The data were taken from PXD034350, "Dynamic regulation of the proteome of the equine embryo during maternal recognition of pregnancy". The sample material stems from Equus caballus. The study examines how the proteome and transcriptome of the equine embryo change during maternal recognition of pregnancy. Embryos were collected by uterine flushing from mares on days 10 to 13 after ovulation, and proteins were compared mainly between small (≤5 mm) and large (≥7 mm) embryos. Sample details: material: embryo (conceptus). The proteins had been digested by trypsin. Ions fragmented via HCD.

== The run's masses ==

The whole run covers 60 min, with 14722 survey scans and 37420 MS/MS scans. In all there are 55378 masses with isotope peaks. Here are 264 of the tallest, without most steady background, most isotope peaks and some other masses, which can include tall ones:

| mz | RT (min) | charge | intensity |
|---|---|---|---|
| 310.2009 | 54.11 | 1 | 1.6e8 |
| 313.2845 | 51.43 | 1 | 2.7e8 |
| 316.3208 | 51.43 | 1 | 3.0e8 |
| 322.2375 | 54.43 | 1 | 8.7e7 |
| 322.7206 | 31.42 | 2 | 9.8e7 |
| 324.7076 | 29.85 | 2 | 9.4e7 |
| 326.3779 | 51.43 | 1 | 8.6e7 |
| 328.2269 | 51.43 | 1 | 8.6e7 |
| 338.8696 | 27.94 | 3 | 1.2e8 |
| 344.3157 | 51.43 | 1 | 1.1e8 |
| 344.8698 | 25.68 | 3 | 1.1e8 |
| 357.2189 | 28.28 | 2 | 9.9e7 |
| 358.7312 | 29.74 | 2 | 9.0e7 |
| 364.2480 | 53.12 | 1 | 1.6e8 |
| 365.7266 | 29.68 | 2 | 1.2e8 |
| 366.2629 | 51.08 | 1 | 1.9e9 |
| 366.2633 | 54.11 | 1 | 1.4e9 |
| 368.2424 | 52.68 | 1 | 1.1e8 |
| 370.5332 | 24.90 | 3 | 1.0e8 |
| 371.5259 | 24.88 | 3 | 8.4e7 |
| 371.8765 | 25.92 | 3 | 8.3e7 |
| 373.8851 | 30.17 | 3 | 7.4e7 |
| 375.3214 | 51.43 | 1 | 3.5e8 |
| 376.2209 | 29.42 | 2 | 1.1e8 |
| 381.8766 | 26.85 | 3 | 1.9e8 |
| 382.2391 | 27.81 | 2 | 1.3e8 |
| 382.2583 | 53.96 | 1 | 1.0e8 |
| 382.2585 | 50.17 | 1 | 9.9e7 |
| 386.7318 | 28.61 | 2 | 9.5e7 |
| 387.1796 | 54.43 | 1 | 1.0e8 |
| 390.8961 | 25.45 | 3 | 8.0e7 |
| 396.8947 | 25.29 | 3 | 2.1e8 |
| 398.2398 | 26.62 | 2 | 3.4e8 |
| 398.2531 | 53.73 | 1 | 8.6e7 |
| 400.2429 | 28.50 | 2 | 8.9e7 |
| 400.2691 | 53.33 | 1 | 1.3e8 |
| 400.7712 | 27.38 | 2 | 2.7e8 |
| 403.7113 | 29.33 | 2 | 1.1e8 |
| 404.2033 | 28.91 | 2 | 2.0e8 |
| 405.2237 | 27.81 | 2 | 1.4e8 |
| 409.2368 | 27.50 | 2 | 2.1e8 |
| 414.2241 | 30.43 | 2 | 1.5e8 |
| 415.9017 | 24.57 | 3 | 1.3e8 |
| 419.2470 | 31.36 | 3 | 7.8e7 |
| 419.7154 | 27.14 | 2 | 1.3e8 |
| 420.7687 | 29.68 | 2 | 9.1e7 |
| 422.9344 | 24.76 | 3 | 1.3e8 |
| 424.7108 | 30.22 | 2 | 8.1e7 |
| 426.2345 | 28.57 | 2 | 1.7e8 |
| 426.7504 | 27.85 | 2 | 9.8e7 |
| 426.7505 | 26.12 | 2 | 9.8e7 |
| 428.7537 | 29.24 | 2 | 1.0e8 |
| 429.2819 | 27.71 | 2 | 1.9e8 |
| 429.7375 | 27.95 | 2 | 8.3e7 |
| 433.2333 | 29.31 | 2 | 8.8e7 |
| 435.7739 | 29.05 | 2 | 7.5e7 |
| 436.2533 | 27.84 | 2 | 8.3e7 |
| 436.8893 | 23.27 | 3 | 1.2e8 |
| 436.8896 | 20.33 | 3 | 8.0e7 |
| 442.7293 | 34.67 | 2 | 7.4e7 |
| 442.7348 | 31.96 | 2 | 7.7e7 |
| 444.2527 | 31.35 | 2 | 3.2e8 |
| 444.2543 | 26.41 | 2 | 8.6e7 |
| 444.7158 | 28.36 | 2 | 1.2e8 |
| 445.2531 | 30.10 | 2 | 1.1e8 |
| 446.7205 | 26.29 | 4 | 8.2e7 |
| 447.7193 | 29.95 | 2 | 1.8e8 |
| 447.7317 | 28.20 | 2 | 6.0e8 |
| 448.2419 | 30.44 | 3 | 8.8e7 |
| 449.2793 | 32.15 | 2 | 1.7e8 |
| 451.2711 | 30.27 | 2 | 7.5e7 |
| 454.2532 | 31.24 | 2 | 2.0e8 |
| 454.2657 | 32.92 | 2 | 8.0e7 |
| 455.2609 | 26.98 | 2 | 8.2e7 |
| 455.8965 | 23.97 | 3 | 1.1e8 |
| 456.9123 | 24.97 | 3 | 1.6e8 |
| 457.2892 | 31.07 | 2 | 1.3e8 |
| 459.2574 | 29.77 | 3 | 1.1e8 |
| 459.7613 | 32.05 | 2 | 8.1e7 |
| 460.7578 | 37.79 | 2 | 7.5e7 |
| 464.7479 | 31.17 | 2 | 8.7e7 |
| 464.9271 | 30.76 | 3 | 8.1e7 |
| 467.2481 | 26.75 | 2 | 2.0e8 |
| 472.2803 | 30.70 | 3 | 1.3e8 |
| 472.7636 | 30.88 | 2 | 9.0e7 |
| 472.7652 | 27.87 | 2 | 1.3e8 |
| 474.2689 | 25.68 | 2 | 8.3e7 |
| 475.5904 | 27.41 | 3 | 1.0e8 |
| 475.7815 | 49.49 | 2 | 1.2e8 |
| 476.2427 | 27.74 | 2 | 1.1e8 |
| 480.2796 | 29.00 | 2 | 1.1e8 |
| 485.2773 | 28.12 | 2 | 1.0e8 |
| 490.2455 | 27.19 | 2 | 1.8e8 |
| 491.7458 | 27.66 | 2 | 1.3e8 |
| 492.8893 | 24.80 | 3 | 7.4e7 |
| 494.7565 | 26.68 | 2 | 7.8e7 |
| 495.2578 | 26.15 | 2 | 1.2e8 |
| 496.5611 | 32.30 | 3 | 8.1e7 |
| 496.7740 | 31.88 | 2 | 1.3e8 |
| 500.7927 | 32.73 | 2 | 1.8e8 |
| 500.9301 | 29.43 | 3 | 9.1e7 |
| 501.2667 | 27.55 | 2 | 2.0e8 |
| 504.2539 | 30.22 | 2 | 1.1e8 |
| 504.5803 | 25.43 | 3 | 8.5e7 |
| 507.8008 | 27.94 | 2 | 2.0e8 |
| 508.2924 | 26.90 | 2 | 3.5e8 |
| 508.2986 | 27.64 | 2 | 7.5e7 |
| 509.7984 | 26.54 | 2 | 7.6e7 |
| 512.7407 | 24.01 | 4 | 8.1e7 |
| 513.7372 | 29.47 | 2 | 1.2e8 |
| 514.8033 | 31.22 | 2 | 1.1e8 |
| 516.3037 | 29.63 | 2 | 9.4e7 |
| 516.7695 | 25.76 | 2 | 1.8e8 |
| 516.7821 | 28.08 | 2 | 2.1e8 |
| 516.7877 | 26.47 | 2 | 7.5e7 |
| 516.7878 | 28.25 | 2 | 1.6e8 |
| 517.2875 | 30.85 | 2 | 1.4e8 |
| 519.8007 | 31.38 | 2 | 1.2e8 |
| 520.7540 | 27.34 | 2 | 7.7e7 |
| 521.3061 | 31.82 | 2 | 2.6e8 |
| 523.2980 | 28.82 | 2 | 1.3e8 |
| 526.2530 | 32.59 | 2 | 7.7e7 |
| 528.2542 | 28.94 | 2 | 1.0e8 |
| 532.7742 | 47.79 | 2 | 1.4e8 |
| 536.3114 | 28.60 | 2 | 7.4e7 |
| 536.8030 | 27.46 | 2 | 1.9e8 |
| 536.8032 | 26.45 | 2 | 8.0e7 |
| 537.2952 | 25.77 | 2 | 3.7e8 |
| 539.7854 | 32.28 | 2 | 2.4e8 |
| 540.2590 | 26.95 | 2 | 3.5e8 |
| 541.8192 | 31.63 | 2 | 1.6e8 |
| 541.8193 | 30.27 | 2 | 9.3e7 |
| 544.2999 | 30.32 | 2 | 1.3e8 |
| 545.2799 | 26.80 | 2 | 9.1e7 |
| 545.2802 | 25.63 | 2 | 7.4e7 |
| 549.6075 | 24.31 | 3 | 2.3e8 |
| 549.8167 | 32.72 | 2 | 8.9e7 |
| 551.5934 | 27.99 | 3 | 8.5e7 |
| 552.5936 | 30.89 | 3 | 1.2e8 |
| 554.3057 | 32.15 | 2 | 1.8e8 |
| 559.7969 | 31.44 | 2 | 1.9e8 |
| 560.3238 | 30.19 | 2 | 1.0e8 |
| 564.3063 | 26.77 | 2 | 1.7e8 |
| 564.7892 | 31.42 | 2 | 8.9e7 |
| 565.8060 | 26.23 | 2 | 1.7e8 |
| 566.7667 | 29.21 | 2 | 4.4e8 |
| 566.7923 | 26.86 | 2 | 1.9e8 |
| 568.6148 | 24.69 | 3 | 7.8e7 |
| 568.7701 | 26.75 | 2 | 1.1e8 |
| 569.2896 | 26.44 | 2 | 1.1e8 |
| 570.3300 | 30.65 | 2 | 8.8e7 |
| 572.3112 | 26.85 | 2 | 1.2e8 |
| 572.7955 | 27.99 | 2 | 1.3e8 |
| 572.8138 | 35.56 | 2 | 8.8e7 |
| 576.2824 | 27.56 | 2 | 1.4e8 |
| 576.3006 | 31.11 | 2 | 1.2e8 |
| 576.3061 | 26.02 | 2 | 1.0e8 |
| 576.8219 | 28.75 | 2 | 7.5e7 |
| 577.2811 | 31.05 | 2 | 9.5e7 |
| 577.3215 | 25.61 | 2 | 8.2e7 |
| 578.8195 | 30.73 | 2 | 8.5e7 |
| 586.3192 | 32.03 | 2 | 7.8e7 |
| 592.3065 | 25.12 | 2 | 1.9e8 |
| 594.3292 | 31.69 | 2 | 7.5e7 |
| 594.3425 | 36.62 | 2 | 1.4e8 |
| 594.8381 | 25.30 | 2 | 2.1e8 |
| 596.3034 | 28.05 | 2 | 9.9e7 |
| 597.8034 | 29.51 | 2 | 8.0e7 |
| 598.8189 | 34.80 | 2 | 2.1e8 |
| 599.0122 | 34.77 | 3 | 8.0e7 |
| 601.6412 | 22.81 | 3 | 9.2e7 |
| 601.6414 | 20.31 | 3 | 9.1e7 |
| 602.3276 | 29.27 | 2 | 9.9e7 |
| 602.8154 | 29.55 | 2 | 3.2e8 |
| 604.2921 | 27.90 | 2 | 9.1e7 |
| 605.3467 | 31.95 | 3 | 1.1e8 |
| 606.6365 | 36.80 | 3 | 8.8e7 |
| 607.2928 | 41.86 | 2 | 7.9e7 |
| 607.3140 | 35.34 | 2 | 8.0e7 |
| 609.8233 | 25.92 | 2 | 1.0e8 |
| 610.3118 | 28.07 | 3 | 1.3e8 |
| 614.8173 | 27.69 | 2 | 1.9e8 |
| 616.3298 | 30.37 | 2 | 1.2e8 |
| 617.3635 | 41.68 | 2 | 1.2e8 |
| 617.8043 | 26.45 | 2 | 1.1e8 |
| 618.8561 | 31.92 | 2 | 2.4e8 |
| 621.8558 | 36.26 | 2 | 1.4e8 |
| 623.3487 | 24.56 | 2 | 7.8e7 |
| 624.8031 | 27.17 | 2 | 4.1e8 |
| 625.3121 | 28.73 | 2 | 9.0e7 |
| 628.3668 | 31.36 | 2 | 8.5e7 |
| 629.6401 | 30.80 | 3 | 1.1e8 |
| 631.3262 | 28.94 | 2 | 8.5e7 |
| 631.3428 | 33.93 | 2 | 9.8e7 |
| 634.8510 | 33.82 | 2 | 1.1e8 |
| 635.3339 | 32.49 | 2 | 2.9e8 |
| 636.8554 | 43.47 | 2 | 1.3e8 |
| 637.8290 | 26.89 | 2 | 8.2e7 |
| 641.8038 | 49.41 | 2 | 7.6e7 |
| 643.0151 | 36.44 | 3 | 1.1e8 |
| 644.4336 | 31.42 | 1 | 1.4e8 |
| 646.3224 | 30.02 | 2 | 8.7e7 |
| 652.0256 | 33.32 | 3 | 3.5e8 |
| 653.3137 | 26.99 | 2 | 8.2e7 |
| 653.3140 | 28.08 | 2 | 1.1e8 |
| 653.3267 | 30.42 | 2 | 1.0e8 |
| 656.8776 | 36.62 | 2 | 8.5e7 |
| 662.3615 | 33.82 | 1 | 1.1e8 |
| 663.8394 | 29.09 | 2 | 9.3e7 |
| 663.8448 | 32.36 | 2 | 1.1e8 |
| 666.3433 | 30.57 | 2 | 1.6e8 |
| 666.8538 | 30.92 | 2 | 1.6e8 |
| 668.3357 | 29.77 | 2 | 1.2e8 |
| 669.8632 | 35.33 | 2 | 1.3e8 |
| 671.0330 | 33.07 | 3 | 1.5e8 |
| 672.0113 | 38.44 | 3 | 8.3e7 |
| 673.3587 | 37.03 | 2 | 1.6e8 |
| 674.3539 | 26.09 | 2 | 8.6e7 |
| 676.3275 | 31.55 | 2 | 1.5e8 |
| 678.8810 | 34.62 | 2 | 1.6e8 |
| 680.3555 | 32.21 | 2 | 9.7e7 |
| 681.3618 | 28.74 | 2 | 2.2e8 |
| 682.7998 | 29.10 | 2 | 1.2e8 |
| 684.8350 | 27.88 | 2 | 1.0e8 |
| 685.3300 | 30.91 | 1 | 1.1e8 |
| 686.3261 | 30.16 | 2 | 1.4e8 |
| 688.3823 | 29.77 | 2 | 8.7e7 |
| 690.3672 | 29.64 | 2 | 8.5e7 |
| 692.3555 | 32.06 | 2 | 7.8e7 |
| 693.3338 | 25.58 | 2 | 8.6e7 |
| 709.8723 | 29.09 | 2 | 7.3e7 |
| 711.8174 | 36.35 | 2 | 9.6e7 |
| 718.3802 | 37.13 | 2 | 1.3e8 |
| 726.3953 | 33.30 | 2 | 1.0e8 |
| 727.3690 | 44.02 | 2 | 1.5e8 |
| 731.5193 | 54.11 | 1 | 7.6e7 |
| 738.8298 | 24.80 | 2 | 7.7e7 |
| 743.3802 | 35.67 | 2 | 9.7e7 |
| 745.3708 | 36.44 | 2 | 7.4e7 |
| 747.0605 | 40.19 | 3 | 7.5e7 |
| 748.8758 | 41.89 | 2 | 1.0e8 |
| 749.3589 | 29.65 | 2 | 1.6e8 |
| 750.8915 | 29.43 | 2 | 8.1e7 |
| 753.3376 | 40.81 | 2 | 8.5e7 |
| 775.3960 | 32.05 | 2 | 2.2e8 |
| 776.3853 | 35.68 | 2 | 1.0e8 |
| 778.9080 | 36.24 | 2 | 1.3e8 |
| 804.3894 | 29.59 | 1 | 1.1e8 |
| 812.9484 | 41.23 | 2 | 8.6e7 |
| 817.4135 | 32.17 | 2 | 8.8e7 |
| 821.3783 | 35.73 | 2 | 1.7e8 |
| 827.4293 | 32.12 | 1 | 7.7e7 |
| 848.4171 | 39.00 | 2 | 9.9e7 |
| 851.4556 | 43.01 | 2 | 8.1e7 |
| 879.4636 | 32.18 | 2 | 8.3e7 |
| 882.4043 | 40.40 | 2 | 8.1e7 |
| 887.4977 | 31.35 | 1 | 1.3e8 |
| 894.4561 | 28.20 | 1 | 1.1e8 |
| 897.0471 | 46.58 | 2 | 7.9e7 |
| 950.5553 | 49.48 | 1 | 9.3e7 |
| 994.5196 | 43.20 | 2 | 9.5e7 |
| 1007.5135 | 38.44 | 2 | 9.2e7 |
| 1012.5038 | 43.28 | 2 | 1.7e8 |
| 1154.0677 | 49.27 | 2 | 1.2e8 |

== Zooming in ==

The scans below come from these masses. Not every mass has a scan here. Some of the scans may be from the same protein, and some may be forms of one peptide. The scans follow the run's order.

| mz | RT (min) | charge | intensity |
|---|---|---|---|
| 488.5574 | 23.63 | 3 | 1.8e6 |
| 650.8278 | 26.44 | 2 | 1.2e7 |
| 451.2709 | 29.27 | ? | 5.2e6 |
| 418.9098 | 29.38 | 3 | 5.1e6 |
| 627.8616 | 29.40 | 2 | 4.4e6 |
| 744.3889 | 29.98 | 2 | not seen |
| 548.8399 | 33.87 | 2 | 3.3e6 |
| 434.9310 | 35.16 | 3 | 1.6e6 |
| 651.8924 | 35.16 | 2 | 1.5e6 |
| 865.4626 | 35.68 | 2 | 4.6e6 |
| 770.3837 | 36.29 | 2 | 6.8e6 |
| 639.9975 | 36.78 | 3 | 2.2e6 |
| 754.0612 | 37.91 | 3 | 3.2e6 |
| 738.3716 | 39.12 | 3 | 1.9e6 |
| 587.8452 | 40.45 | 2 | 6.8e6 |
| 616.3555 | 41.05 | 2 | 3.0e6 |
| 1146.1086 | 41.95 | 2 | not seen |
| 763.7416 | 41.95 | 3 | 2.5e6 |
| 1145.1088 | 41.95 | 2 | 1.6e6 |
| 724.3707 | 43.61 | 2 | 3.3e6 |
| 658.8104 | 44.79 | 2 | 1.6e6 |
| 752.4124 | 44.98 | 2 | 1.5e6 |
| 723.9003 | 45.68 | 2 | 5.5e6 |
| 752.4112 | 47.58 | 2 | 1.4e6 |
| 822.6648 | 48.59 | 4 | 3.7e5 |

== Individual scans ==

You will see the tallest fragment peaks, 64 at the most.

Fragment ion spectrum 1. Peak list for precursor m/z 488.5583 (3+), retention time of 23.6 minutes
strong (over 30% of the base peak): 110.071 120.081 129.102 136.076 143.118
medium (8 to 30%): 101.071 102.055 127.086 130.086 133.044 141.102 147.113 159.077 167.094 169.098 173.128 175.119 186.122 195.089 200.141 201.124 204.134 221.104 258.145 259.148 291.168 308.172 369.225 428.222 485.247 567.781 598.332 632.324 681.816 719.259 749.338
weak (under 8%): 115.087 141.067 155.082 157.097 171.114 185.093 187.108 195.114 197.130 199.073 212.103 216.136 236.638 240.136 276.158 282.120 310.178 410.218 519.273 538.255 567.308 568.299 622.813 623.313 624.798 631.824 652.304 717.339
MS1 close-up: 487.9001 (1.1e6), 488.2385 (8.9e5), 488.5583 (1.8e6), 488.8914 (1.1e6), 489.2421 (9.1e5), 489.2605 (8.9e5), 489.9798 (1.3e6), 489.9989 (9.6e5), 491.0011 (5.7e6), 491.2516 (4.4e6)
Top candidate: KGDEC[+57.0215]EFLGH[+57.0215]SK
Match probability: 0.65
Other possibilities: none
Protein: Elongation factor Tu (TUFM, F7E244), if the peptide is right
Fragment annotation:
102.055  imm E
110.071  imm H
120.081  imm F
129.102  y1-H2O
130.086  y1-NH3
133.044  imm C(cam)
147.113  y1
169.098  b2-NH3
186.122  b2
216.136  y2-H2O
410.218  y3-H2O
428.222  y3
485.247  y4
598.332  y5
719.259  b6

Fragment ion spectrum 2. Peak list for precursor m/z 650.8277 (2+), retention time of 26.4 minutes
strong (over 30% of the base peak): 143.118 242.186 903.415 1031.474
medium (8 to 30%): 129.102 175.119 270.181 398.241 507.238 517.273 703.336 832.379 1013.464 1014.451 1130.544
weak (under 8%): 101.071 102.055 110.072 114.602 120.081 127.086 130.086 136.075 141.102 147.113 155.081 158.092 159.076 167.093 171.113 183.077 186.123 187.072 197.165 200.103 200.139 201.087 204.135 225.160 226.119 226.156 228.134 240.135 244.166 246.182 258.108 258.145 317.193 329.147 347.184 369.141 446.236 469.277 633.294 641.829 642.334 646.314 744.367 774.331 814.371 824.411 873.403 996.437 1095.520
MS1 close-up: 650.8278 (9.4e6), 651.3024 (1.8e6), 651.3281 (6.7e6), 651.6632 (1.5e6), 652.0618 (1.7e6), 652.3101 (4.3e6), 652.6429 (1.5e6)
Top candidate: AVSGLEQDQPTR
Match probability: 0.90
Other possibilities: none
Protein: Zinc finger protein ZPR1 (ZPR1, F7AQ99)
Fragment annotation:
101.071  imm Q
102.055  imm E
143.118  a2
158.092  y1-NH3
171.113  b2
175.119  y1
240.135  b3-H2O
258.145  b3
641.829  precursor-H2O^2
642.334  precursor-H2O^2 isotope
744.367  y6
873.403  y7
1130.544  y10

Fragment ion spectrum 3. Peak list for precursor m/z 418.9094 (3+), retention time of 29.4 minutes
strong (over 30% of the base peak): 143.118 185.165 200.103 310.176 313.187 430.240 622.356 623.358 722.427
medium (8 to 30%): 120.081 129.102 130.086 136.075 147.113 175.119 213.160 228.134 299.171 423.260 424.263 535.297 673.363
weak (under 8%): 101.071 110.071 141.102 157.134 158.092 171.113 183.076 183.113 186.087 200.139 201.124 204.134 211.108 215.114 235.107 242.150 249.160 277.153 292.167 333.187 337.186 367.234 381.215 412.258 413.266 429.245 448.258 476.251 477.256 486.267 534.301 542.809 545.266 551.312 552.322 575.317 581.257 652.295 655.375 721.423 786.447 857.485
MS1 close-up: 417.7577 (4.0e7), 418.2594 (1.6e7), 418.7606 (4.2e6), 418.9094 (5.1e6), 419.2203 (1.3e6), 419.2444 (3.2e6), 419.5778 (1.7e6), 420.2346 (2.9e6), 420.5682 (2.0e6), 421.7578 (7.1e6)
Top candidate: GIINAIKDPSAR
Match probability: 0.99
Other possibilities: none
Protein: NADH dehydrogenase [ubiquinone] 1 alpha subcomplex subunit 9, mitochondrial (K9K273)
Fragment annotation:
143.118  a2
158.092  y1-NH3
171.113  b2
175.119  y1
299.171  internal-INA
333.187  y3
337.186  y6^2
381.215  b4-NH3
412.258  internal-IINA
429.245  y8^2
430.240  y4
486.267  y9^2
534.301  y10-NH3^2
542.809  y10^2
545.266  y5
673.363  y6
786.447  y7
857.485  y8

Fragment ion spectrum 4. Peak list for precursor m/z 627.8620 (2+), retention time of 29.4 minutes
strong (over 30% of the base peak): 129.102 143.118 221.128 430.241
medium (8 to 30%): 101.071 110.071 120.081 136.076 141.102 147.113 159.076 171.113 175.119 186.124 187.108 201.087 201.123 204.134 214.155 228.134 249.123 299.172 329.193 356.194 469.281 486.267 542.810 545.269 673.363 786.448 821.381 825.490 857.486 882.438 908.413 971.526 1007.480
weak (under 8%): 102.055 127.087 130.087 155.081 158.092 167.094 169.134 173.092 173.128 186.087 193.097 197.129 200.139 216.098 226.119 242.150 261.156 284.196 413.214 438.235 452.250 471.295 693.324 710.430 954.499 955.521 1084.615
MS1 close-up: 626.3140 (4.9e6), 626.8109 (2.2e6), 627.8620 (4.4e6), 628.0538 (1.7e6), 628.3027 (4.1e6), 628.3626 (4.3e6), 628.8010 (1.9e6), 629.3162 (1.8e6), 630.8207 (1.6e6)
Same neutral mass as scan 3, in a different charge state and at about the same time. Recurring here: scan 3's y1, y4, y5, y6, y7, y8, y9^2 and y10^2.
Top candidate: GIINAIKDPSAR
Match probability: 0.99
Other possibilities: none
Protein: NADH dehydrogenase [ubiquinone] 1 alpha subcomplex subunit 9, mitochondrial (K9K273)
Fragment annotation:
143.118  a2
158.092  y1-NH3
171.113  b2
175.119  y1
284.196  b3
299.172  internal-INA
413.214  y4-NH3
430.241  y4
452.250  b5-NH3
469.281  b5
486.267  y9^2
542.810  y10^2
545.269  y5
673.363  y6
786.448  y7
825.490  b8
857.486  y8
954.499  y9-NH3
971.526  y9
1084.615  y10

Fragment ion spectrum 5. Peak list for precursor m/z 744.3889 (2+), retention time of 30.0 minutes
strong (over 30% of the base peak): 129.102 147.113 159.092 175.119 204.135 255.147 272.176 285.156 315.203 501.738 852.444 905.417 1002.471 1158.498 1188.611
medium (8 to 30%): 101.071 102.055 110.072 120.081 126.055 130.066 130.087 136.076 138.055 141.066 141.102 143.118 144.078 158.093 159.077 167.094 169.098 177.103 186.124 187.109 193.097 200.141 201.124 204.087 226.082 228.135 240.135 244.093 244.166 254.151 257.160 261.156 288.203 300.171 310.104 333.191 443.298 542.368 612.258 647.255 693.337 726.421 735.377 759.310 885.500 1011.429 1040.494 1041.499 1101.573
Top candidate: WLSSEVEDVKPAK
Match probability: 0.99
Other possibilities: none
Protein: NADH dehydrogenase [ubiquinone] 1 alpha subcomplex subunit 9, mitochondrial (K9K273)
Fragment annotation:
102.055  imm E
129.102  y1-H2O
130.087  y1-NH3
147.113  y1
159.092  imm W
200.141  y2-H2O
201.124  y2-NH3
272.176  a2
300.171  b2
315.203  y3
443.298  y4
542.368  y5
885.500  y8
1101.573  y10
1188.611  y11

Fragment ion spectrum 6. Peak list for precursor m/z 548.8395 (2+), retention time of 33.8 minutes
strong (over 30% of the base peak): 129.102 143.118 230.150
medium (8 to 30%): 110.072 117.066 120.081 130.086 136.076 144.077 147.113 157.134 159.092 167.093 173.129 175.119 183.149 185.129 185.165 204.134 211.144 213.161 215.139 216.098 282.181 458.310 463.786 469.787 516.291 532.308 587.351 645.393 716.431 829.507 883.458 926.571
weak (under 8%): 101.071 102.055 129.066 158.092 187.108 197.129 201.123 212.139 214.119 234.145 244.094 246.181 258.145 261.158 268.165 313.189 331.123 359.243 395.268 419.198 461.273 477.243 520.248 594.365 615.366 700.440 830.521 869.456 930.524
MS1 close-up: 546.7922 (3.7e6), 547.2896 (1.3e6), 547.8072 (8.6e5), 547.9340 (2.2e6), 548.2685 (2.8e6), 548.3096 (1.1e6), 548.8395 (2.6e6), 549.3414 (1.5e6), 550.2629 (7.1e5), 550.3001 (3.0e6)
Top candidate: [+57.0215]-IPLAIAQVSK
Match probability: 0.85
Other possibilities: none
Protein: NADH dehydrogenase [ubiquinone] 1 alpha subcomplex subunit 9, mitochondrial (K9K273)
Fragment annotation:
101.071  imm Q
129.102  y1-H2O
130.086  y1-NH3
143.118  a1
147.113  y1
234.145  y2
258.145  y5-NH3^2
268.165  b2
282.181  internal-PLA
313.189  internal-IAQ
395.268  internal-PLAI
461.273  y4
463.786  y9^2
532.308  y5
594.365  internal-PLAIAQ
645.393  y6
716.431  y7
829.507  y8
926.571  y9

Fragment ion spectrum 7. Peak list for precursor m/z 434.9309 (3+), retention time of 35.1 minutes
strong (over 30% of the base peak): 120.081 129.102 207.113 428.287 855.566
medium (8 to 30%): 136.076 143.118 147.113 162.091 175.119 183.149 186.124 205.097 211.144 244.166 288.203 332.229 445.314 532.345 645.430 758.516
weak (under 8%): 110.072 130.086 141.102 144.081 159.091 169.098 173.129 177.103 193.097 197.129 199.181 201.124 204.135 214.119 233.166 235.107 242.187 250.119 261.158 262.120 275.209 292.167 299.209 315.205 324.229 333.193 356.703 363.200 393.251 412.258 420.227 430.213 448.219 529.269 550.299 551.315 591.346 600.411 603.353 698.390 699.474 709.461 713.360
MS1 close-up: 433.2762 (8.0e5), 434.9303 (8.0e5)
Top candidate: SFGGVPLISLGKK
Match probability: 0.99
Other possibilities: none
Protein: NADH dehydrogenase [ubiquinone] 1 alpha subcomplex subunit 9, mitochondrial (K9K273)
Fragment annotation:
120.081  imm F
129.102  y1-H2O
130.086  y1-NH3
147.113  y1
173.129  internal-IS-CO
177.103  internal-FG-CO
183.149  internal-PL-CO
186.124  internal-GK
197.129  internal-VP
201.124  internal-IS
205.097  internal-FG
207.113  a2
211.144  internal-PL
214.119  internal-GGV
235.107  b2
262.120  internal-FGG
275.209  y2
299.209  internal-LGK
315.205  y3-NH3
324.229  internal-PLI
332.229  y3
420.227  a5
428.287  y8^2
430.213  b5-H2O
445.314  y4
448.219  b5
532.345  y5
645.430  y6
758.516  y7
855.566  y8

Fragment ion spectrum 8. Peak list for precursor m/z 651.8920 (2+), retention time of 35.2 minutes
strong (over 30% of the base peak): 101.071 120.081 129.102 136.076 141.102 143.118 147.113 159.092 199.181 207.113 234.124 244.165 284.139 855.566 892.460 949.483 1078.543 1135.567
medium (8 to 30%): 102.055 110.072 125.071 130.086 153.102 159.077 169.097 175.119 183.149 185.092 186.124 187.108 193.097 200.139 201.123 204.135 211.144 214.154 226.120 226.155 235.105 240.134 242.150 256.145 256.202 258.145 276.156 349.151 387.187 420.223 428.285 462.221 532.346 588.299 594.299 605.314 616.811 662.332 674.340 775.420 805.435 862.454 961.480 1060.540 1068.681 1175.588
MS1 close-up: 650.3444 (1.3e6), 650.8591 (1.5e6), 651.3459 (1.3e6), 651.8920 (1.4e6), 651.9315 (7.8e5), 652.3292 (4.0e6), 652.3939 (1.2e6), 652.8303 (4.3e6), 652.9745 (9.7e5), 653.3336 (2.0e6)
Same neutral mass as scan 7, at another charge and at about the same time. The peaks in common include scan 7's b2, y1, y5, y8 and y8^2.
Top candidate: SFGGVPLISLGKK
Match probability: 0.90
Other possibilities: none
Protein: NADH dehydrogenase [ubiquinone] 1 alpha subcomplex subunit 9, mitochondrial (K9K273)
Fragment annotation:
120.081  imm F
129.102  y1-H2O
130.086  y1-NH3
147.113  y1
207.113  a2
235.105  b2
240.134  internal-SLG-H2O
258.145  internal-SLG
349.151  b4
428.285  y8^2
532.346  y5
855.566  y8
1068.681  y11

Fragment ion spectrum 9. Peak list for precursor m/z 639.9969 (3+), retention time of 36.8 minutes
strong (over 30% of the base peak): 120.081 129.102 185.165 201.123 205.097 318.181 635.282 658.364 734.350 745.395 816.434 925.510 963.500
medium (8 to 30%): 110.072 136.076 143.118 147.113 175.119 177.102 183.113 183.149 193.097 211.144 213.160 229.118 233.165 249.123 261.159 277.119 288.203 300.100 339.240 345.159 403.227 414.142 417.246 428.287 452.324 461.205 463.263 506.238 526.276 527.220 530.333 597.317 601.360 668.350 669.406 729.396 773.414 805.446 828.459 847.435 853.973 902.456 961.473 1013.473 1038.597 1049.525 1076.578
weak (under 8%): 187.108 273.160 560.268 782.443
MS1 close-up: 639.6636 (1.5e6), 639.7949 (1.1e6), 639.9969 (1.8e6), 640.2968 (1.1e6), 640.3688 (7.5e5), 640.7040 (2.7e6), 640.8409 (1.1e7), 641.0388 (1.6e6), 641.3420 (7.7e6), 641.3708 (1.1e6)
Top candidate: AFHGLAAETDVPFSEVVK via the M+1 peak
Match probability: 0.70
Other possibilities: none
Protein: Xylulose kinase (XYLB, A0A9L0TCT3), if the peptide is right
Fragment annotation:
110.072  imm H
120.081  imm F
129.102  y1-H2O
147.113  y1
403.227  y7^2
526.276  b5
597.317  b6
668.350  b7
805.446  y7
1013.473  b10

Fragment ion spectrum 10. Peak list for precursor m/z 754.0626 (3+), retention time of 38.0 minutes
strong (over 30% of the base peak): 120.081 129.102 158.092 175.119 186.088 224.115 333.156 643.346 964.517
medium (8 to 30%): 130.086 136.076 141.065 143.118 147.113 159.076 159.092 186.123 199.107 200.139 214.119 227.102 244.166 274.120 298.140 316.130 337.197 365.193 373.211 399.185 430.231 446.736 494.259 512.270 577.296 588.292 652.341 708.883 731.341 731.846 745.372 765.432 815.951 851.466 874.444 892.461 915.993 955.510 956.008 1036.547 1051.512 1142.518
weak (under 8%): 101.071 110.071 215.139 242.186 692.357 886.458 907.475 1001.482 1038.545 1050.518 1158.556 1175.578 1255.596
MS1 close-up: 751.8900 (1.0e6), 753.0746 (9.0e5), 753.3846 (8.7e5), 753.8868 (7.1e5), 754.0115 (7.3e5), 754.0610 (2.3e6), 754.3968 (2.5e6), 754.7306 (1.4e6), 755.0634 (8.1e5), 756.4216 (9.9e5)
Top candidate: NAFPEATIIKPADIFGREDR
Match probability: 0.99
Other possibilities: none
Protein: NADH dehydrogenase [ubiquinone] 1 alpha subcomplex subunit 9, mitochondrial (K9K273)
Fragment annotation:
120.081  imm F
158.092  a2
175.119  y1
186.088  b2
199.107  internal-PE-CO
215.139  internal-TI
227.102  internal-PE
242.186  internal-IK
298.140  internal-PEA
316.130  b3-NH3
333.156  b3
399.185  internal-PEAT
446.736  y7^2
512.270  internal-PEATI
588.292  y10^2
643.346  y17^3
652.341  y11^2
708.883  y12^2
731.341  b7
765.432  y13^2
815.951  y14^2
851.466  y15^2
874.444  y7-H2O
892.461  y7
907.475  y16-NH3^2
915.993  y16^2
955.510  y17-H2O^2
956.008  y17-NH3^2
964.517  y17^2
1158.556  y10-NH3
1175.578  y10

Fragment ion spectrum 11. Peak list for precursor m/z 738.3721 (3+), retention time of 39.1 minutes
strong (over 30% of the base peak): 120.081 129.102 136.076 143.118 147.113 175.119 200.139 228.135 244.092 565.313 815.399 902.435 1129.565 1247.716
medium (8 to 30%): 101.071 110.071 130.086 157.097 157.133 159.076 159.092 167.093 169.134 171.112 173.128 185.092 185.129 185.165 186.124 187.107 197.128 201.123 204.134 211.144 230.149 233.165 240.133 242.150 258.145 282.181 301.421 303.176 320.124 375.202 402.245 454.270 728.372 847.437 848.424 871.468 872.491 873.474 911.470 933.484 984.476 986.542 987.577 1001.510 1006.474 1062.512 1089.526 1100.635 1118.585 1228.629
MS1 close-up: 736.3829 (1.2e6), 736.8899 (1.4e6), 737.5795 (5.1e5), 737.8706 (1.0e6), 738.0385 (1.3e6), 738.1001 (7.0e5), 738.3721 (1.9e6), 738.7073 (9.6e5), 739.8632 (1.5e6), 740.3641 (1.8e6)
Top candidate: LGSPVPSC[+57.0215]SVVGAVSSYYVQR via the M+1 peak
Match probability: 0.99
Other possibilities: none
Protein: Xylulose kinase (XYLB, A0A9L0TCT3)
Fragment annotation:
101.071  imm Q
136.076  imm Y
143.118  a2
171.112  b2
175.119  y1
228.135  internal-VGA
230.149  a3
240.133  b3-H2O
258.145  b3
303.176  y2
402.245  y3
454.270  b5
565.313  y4
728.372  y5
815.399  y6
902.435  y7
984.476  b10
1001.510  y8
1129.565  y10
1228.629  y11

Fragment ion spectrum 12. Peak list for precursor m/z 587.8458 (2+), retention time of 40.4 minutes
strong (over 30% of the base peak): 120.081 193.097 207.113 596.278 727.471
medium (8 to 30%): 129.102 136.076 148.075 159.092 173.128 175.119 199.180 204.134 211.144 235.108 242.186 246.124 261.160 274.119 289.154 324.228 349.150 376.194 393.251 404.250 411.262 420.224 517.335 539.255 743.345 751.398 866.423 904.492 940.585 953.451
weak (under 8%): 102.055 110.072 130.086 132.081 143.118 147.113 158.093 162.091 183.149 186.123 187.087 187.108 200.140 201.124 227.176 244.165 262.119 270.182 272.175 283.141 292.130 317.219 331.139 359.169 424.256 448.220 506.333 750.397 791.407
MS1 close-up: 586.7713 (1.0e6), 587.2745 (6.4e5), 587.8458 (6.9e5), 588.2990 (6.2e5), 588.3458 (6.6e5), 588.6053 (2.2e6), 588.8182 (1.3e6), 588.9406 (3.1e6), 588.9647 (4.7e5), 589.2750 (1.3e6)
Against scan 8, this peptide measures about 128.09 Da lighter. Recurring here: that scan's b2, b4 and y1. Shifted by that mass: that scan's y5 to 404.250 (y4 here), y8 to 727.471 (y7 here), y11 to 940.585 (y10 here).
Top candidate: SFGGVPLISLGK
Match probability: 0.99
Other possibilities: none
Protein: NADH dehydrogenase [ubiquinone] 1 alpha subcomplex subunit 9, mitochondrial (K9K273)
Fragment annotation:
120.081  imm F
129.102  y1-H2O
130.086  y1-NH3
147.113  y1
173.128  internal-IS-CO
183.149  internal-PL-CO
186.123  y2-H2O
187.108  y2-NH3
201.124  internal-IS
204.134  y2
207.113  a2
211.144  internal-PL
235.108  b2
262.119  internal-FGG
274.119  b3-H2O
292.130  b3
317.219  y3
324.228  internal-PLI
331.139  b4-H2O
349.150  b4
404.250  y4
411.262  internal-PLIS
420.224  a5
448.220  b5
517.335  y5
727.471  y7
940.585  y10
Likely interfering peptide: LISWYDNEFGYSNR (3+, m/z 588.61): y1 175.119, b2 227.176, y3 376.194, y4 539.255, y5 596.278, y6 743.345

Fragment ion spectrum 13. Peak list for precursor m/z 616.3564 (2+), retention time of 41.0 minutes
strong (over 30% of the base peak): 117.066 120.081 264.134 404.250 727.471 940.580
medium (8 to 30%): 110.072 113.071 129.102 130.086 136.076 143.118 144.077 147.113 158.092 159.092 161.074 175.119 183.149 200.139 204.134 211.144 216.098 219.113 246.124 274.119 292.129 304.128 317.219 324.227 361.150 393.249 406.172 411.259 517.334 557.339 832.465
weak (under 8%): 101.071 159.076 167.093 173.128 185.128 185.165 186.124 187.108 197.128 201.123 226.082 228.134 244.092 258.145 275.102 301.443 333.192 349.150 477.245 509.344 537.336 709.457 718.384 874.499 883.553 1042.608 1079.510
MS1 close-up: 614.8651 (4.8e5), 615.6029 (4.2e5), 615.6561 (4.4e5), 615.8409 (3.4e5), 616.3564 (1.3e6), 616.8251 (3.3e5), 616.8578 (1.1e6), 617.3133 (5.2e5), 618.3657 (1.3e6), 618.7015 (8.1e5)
Compared with scan 12, this peptide measures about 57.02 Da heavier. Shared peaks include scan 12's y1, y2, y3, y4, y5, y7 and y10. Moved by the same mass: that scan's b2 to 292.129, b3 to 349.150, b4 to 406.172.
Top candidate: [+57.0215]-SFGGVPLISLGK
Match probability: 0.70
Other possibilities: none
Protein: NADH dehydrogenase [ubiquinone] 1 alpha subcomplex subunit 9, mitochondrial (K9K273), if the peptide is right
Fragment annotation:
117.066  a1
120.081  imm F
129.102  y1-H2O
130.086  y1-NH3
147.113  y1
173.128  internal-IS-CO
183.149  internal-PL-CO
186.124  y2-H2O
187.108  y2-NH3
197.128  internal-VP
201.123  internal-IS
204.134  y2
211.144  internal-PL
258.145  internal-SLG
264.134  a2
274.119  b2-H2O
292.129  b2
317.219  y3
324.227  internal-PLI
349.150  b3
404.250  y4
406.172  b4
411.259  internal-PLIS
517.334  y5
709.457  y7-H2O
727.471  y7
883.553  y9
940.580  y10

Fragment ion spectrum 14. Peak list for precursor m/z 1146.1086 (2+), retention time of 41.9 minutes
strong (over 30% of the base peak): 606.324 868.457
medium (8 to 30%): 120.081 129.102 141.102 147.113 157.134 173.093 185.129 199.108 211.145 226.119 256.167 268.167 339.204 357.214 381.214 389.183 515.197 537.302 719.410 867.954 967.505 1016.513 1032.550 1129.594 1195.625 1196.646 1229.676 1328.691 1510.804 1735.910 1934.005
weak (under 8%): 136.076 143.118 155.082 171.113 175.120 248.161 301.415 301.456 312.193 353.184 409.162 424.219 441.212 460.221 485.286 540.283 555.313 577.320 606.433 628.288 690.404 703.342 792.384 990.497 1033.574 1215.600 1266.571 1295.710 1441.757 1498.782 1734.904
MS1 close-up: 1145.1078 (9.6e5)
Top candidate: LAATPTPGASQ[+0.9840]VYEALLPQYAK via the M+1 peak
Match probability: 0.85
Other possibilities: none
Protein: Xylulose kinase (XYLB, A0A9L0TCT3)
Fragment annotation:
129.102  y1-H2O
136.076  imm Y
147.113  y1
155.082  internal-PG
157.134  a2
171.113  internal-TP-CO
173.093  internal-AT
185.129  b2
199.108  internal-TP
211.145  internal-LP
226.119  internal-PQ
256.167  b3
339.204  b4-H2O
353.184  internal-PTPG
357.214  b4
381.214  y3
389.183  internal-PQY
424.219  internal-PTPGA
460.221  internal-PQYA
537.302  b6-H2O
555.313  b6
606.324  y5
719.410  y6
868.457  y16^2
967.505  y18^2
1195.625  y10
1510.804  y13
1735.910  y16
1934.005  y18

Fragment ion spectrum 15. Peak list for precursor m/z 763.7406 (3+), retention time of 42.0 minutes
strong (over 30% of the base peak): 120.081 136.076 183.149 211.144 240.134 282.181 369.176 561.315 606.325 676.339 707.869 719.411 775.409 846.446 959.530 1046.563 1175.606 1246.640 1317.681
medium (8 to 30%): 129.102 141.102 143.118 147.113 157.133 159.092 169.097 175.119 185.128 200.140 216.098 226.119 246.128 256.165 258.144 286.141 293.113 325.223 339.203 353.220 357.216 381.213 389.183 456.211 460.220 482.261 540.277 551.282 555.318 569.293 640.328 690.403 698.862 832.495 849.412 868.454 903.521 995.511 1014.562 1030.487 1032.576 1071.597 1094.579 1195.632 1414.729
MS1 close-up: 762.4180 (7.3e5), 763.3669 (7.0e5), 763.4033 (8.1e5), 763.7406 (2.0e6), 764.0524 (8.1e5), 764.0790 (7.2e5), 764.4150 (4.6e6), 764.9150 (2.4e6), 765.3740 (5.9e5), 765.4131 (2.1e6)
Top candidate: LAATPTPGASQVYEALLPQYAK
Match probability: 0.99
Other possibilities: none
Protein: Xylulose kinase (XYLB, A0A9L0TCT3)
Fragment annotation:
129.102  y1-H2O
136.076  imm Y
147.113  y1
157.133  a2
185.128  b2
200.140  y2-H2O
216.098  internal-GAS
226.119  internal-PGA
256.165  b3
339.203  b4-H2O
357.216  b4
381.213  y3
389.183  internal-PQY
460.220  internal-PQYA
540.277  internal-PGASQV
555.318  b6
606.325  y5
719.411  y6
832.495  y7
903.521  y8
995.511  b11
1014.562  y9-H2O
1032.576  y9
1094.579  b12
1195.632  y10
Likely interfering peptide: LPAAESLAVDWVTR (2+, m/z 764.41): y1 175.119, b2 211.144, b3 282.181, b4 353.220, b5 482.261, y4 561.315, b6 569.293, y5 676.339, y6 775.409, y7 846.446, y8 959.530, y9 1046.563, y10 1175.606, y11 1246.640, y12 1317.681, y13 1414.729

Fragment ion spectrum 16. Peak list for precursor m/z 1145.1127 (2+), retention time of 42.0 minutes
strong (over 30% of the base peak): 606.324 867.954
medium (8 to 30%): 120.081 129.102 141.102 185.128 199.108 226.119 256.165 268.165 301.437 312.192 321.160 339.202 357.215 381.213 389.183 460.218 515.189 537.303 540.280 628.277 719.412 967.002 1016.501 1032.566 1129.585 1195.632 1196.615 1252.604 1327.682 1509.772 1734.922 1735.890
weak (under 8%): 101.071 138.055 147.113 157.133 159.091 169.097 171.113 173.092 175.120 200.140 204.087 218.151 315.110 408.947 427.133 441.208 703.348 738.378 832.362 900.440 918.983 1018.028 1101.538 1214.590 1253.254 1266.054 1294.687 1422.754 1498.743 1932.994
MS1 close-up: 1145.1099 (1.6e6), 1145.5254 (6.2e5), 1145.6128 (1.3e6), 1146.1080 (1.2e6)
The same neutral mass as scan 15, at another charge and at about the same time. Recurring here: that scan's b3, b4, y1, y3, y5, y6, y9 and y10.
Top candidate: LAATPTPGASQVYEALLPQYAK
Match probability: 0.99
Other possibilities: none
Protein: Xylulose kinase (XYLB, A0A9L0TCT3)
Fragment annotation:
101.071  imm Q
129.102  y1-H2O
147.113  y1
157.133  a2
171.113  internal-TP-CO
173.092  internal-AT
185.128  b2
199.108  internal-TP
200.140  y2-H2O
218.151  y2
226.119  internal-PQ
256.165  b3
339.202  b4-H2O
357.215  b4
381.213  y3
389.183  internal-PQY
441.208  internal-PGASQ
460.218  internal-PQYA
537.303  b6-H2O
540.280  internal-PGASQV
606.324  y5
719.412  y6
867.954  y16^2
967.002  y18^2
1032.566  y9
1195.632  y10
1294.687  y11
1422.754  y12
1509.772  y13
1734.922  y16
1932.994  y18

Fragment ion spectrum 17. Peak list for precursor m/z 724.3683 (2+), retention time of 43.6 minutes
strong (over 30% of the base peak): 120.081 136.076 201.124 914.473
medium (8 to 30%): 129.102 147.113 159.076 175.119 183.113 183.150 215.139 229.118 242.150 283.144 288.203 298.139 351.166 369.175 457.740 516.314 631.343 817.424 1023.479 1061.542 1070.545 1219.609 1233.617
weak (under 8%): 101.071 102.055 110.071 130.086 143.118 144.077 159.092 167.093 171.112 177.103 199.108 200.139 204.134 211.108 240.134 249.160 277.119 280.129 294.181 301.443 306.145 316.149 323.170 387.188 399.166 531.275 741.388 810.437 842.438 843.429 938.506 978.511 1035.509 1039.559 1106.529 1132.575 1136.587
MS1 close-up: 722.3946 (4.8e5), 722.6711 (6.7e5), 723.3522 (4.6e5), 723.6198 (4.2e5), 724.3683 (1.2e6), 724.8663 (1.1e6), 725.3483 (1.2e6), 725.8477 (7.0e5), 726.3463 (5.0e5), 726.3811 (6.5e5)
Top candidate: EVSAFPWDVEIR
Match probability: 0.90
Other possibilities: none
Protein: Xylulose kinase (XYLB, A0A9L0TCT3)
Fragment annotation:
102.055  a1
120.081  imm F
159.076  internal-SA
159.092  imm W
175.119  y1
201.124  a2
211.108  b2-H2O
229.118  b2
288.203  y2
298.139  b3-H2O
306.145  internal-SAF
316.149  b3
369.175  b4-H2O
387.188  b4
399.166  internal-PWD
457.740  y7^2
516.314  y4
531.275  y8^2
631.343  y5
817.424  y6
914.473  y7
1061.542  y8
1132.575  y9
1219.609  y10

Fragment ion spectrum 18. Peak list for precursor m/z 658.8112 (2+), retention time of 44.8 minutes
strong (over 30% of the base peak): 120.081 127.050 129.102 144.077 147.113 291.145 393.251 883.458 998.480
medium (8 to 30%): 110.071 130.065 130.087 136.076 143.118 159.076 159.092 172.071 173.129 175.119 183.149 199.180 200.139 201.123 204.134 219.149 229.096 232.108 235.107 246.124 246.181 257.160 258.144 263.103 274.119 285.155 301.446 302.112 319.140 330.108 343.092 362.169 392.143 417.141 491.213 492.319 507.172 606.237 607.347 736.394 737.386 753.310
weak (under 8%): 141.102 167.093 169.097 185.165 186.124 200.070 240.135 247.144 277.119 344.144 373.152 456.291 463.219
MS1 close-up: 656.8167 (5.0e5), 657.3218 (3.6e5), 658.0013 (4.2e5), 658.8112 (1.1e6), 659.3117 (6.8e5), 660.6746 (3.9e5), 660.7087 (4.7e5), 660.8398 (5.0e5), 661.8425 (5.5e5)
Top candidate: [+57.0215]-NFDFEDVFVK
Match probability: 0.75
Other possibilities: none
Protein: NADH dehydrogenase [ubiquinone] 1 alpha subcomplex subunit 9, mitochondrial (K9K273), if the peptide is right
Fragment annotation:
120.081  imm F
129.102  y1-H2O
130.087  y1-NH3
144.077  a1
147.113  y1
172.071  b1
219.149  internal-VF-CO
235.107  internal-FD-CO
246.181  y2
247.144  internal-VF
263.103  internal-FD
277.119  internal-FE
291.145  a2
302.112  b2-NH3
319.140  b2
344.144  internal-EDV
362.169  internal-DVF
392.143  internal-DFE
393.251  y3
417.141  b3-NH3
491.213  internal-FEDV
492.319  y4
507.172  internal-DFED
607.347  y5
736.394  y6
883.458  y7
998.480  y8

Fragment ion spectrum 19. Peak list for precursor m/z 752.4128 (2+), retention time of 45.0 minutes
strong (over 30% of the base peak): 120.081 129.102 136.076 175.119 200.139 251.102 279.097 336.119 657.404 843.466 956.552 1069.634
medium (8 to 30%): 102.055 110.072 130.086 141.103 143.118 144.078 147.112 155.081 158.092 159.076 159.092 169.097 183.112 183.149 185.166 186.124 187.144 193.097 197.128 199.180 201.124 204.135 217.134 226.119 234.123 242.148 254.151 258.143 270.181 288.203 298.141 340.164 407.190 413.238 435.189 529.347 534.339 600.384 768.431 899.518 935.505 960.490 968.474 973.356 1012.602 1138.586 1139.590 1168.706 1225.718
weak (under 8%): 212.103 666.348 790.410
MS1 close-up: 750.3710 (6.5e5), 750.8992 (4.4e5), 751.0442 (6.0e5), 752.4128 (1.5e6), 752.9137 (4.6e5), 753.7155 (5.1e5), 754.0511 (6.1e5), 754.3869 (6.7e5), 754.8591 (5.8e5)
Top candidate: DYGVLLE[+57.0215]GAGLALR
Match probability: 0.75
Other possibilities: none
Protein: Thioredoxin-dependent peroxide reductase, mitochondrial (PRDX3, F6Z7J2), if the peptide is right
Fragment annotation:
136.076  imm Y
158.092  y1-NH3
175.119  y1
242.148  internal-AGL
251.102  a2
270.181  internal-GVL
279.097  b2
288.203  y2
336.119  b3
407.190  a4
413.238  y8-H2O^2
435.189  b4
529.347  y5
600.384  y6
657.404  y7
843.466  y8
956.552  y9
1069.634  y10
1168.706  y11
1225.718  y12

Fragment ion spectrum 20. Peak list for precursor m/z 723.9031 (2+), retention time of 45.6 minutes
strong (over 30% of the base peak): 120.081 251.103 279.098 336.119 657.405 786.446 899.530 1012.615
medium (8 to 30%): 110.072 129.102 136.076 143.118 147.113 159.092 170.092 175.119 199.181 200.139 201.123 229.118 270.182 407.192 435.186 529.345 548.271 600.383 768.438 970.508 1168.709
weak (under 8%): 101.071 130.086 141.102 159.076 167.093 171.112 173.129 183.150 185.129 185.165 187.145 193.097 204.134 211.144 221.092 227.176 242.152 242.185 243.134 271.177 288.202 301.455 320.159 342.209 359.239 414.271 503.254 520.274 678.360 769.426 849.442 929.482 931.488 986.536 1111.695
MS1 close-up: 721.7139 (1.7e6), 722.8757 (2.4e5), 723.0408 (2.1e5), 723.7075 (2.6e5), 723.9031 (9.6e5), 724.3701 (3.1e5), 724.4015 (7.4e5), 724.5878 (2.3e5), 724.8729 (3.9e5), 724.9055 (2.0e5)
Top candidate: DYGVLLEGAGLALR
Match probability: 0.99
Other possibilities: none
Protein: Thioredoxin-dependent peroxide reductase, mitochondrial (PRDX3, F6Z7J2)
Fragment annotation:
136.076  imm Y
143.118  internal-GL-CO
171.112  internal-GL
175.119  y1
185.129  internal-LA
193.097  internal-YG-CO
199.181  internal-LL-CO
221.092  internal-YG
227.176  internal-LL
242.152  internal-AGL
243.134  internal-LE
251.103  a2
270.182  internal-GVL
271.177  y2-NH3
279.098  b2
288.202  y2
320.159  internal-YGV
336.119  b3
359.239  y3
407.192  a4
435.186  b4
520.274  a5
529.345  y5
548.271  b5
600.383  y6
657.405  y7
768.438  y8-H2O
769.426  y8-NH3
786.446  y8
899.530  y9
1012.615  y10
1168.709  y12

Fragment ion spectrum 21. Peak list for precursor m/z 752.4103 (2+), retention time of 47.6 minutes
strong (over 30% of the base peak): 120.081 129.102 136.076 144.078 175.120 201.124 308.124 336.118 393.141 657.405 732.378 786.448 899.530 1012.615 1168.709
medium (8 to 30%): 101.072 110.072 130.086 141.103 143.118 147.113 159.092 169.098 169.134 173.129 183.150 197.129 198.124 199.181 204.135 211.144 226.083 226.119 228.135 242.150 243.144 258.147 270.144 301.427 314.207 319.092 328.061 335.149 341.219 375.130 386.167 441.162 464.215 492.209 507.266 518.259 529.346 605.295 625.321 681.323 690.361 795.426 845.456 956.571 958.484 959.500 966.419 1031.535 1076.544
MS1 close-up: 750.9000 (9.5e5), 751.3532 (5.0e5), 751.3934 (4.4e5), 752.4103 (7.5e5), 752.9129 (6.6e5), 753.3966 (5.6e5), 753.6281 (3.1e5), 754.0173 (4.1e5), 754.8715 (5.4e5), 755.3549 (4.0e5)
Relative to scan 20, this peptide measures about 57.01 Da heavier. Recurring here: that scan's y1, y5, y7, y8, y9, y10 and y12. Shifted by that mass: scan 20's b2 to 336.118, b3 to 393.141, b4 to 492.209, b5 to 605.295.
Top candidate: D[+57.0215]YGVLLEGAGLALR
Match probability: 0.60
Other possibilities: [+57.0215]-DYGVLLEGAGLALR 0.10
Same sequence; the site is what is uncertain.
Protein: Thioredoxin-dependent peroxide reductase, mitochondrial (PRDX3, F6Z7J2), if the peptide is right
Fragment annotation (top candidate):
136.076  imm Y
175.120  y1
242.150  internal-AGL
308.124  a2
336.118  b2
375.130  b3-H2O
393.141  b3
464.215  a4
492.209  b4
529.346  y5
605.295  b5
657.405  y7
786.448  y8
899.530  y9
1012.615  y10
1168.709  y12

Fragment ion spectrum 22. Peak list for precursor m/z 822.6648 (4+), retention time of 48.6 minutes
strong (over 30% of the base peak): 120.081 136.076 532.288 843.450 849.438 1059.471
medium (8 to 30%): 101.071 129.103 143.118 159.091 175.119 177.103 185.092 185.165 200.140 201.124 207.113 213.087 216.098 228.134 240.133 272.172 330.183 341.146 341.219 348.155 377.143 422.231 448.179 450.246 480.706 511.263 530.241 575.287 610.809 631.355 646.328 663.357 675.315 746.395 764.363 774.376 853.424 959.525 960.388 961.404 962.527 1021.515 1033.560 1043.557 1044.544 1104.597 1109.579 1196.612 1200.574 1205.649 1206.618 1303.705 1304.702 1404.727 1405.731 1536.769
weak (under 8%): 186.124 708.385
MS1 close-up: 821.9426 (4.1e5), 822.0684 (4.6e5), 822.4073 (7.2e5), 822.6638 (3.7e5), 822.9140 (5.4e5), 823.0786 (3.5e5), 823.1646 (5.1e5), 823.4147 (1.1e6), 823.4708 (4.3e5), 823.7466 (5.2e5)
Top candidate: [+42.0106]-AAYPYRPGPGAGPAAGAALPDQSFLWNVFQR
Match probability: 0.90
Other possibilities: none
Protein: Programmed cell death protein 6 (PDCD6, A0A9L0RZ59)
Fragment annotation:
101.071  imm Q
120.081  imm F
136.076  imm Y
159.091  imm W
175.119  y1
185.092  b2
213.087  internal-PD
216.098  internal-QS
240.133  internal-PAA
341.146  internal-PDQ
348.155  b3
450.246  y3
532.288  y4-NH3
646.328  y5-NH3
663.357  y5
764.363  b6
849.438  y6
962.527  y7
1044.544  y19^2
1109.579  y8
1196.612  y9
1200.574  b12
1536.769  y12

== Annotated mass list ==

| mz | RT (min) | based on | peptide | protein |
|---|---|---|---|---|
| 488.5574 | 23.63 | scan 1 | KGDEC[+57.0215]EFLGH[+57.0215]SK (uncertain) | TUFM, if the peptide is right |
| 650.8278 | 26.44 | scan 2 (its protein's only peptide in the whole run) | AVSGLEQDQPTR | ZPR1 (rests on one peptide) |
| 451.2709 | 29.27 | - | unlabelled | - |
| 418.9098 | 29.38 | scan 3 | GIINAIKDPSAR | NADH dehydrogenase [ubiquinone] 1 alpha subcomplex subunit 9, mitochondrial (K9K273) |
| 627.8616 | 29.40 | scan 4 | GIINAIKDPSAR | NADH dehydrogenase [ubiquinone] 1 alpha subcomplex subunit 9, mitochondrial (K9K273) |
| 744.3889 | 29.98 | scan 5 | WLSSEVEDVKPAK | NADH dehydrogenase [ubiquinone] 1 alpha subcomplex subunit 9, mitochondrial (K9K273) |
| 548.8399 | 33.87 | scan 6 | [+57.0215]-IPLAIAQVSK | NADH dehydrogenase [ubiquinone] 1 alpha subcomplex subunit 9, mitochondrial (K9K273) |
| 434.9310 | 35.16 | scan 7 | SFGGVPLISLGKK | NADH dehydrogenase [ubiquinone] 1 alpha subcomplex subunit 9, mitochondrial (K9K273) |
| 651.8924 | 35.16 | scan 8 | SFGGVPLISLGKK | NADH dehydrogenase [ubiquinone] 1 alpha subcomplex subunit 9, mitochondrial (K9K273) |
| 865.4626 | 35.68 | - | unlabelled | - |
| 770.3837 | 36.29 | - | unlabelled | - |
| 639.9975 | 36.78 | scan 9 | AFHGLAAETDVPFSEVVK via the M+1 peak (uncertain) | XYLB, if the peptide is right |
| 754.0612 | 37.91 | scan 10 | NAFPEATIIKPADIFGREDR | NADH dehydrogenase [ubiquinone] 1 alpha subcomplex subunit 9, mitochondrial (K9K273) |
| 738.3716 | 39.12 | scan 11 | LGSPVPSC[+57.0215]SVVGAVSSYYVQR via the M+1 peak | XYLB |
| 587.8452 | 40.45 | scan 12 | SFGGVPLISLGK | NADH dehydrogenase [ubiquinone] 1 alpha subcomplex subunit 9, mitochondrial (K9K273) |
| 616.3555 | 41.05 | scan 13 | [+57.0215]-SFGGVPLISLGK (uncertain) | NADH dehydrogenase [ubiquinone] 1 alpha subcomplex subunit 9, mitochondrial (K9K273), if the peptide is right |
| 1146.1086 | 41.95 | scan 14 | LAATPTPGASQ[+0.9840]VYEALLPQYAK via the M+1 peak | XYLB |
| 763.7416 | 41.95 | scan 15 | LAATPTPGASQVYEALLPQYAK | XYLB |
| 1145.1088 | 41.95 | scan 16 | LAATPTPGASQVYEALLPQYAK | XYLB |
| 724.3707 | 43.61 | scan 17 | EVSAFPWDVEIR | XYLB |
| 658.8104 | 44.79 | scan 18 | [+57.0215]-NFDFEDVFVK (uncertain) | NADH dehydrogenase [ubiquinone] 1 alpha subcomplex subunit 9, mitochondrial (K9K273), if the peptide is right |
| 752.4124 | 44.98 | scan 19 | DYGVLLE[+57.0215]GAGLALR (uncertain) | PRDX3, if the peptide is right |
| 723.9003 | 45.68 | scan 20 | DYGVLLEGAGLALR | PRDX3 |
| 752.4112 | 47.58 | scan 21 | D[+57.0215]YGVLLEGAGLALR (uncertain) | PRDX3, if the peptide is right |
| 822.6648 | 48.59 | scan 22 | [+42.0106]-AAYPYRPGPGAGPAAGAALPDQSFLWNVFQR | PDCD6 |

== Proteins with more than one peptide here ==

- Scans 3, 4, 5, 6, 7, 8, 10 and 12: 6 peptides of NADH dehydrogenase [ubiquinone] 1 alpha subcomplex subunit 9, mitochondrial (K9K273). These scans cover residues 148-157, 193-212, 222-234, 248-259 and 361-373 of its 377 residues. Scans 13 and 18 may belong here too.
- Scans 11, 14, 15, 16 and 17: 3 peptides of Xylulose kinase (XYLB, A0A9L0TCT3). These scans cover residues 239-259, 392-403 and 495-516 of its 530 residues. Scan 9 may belong here too.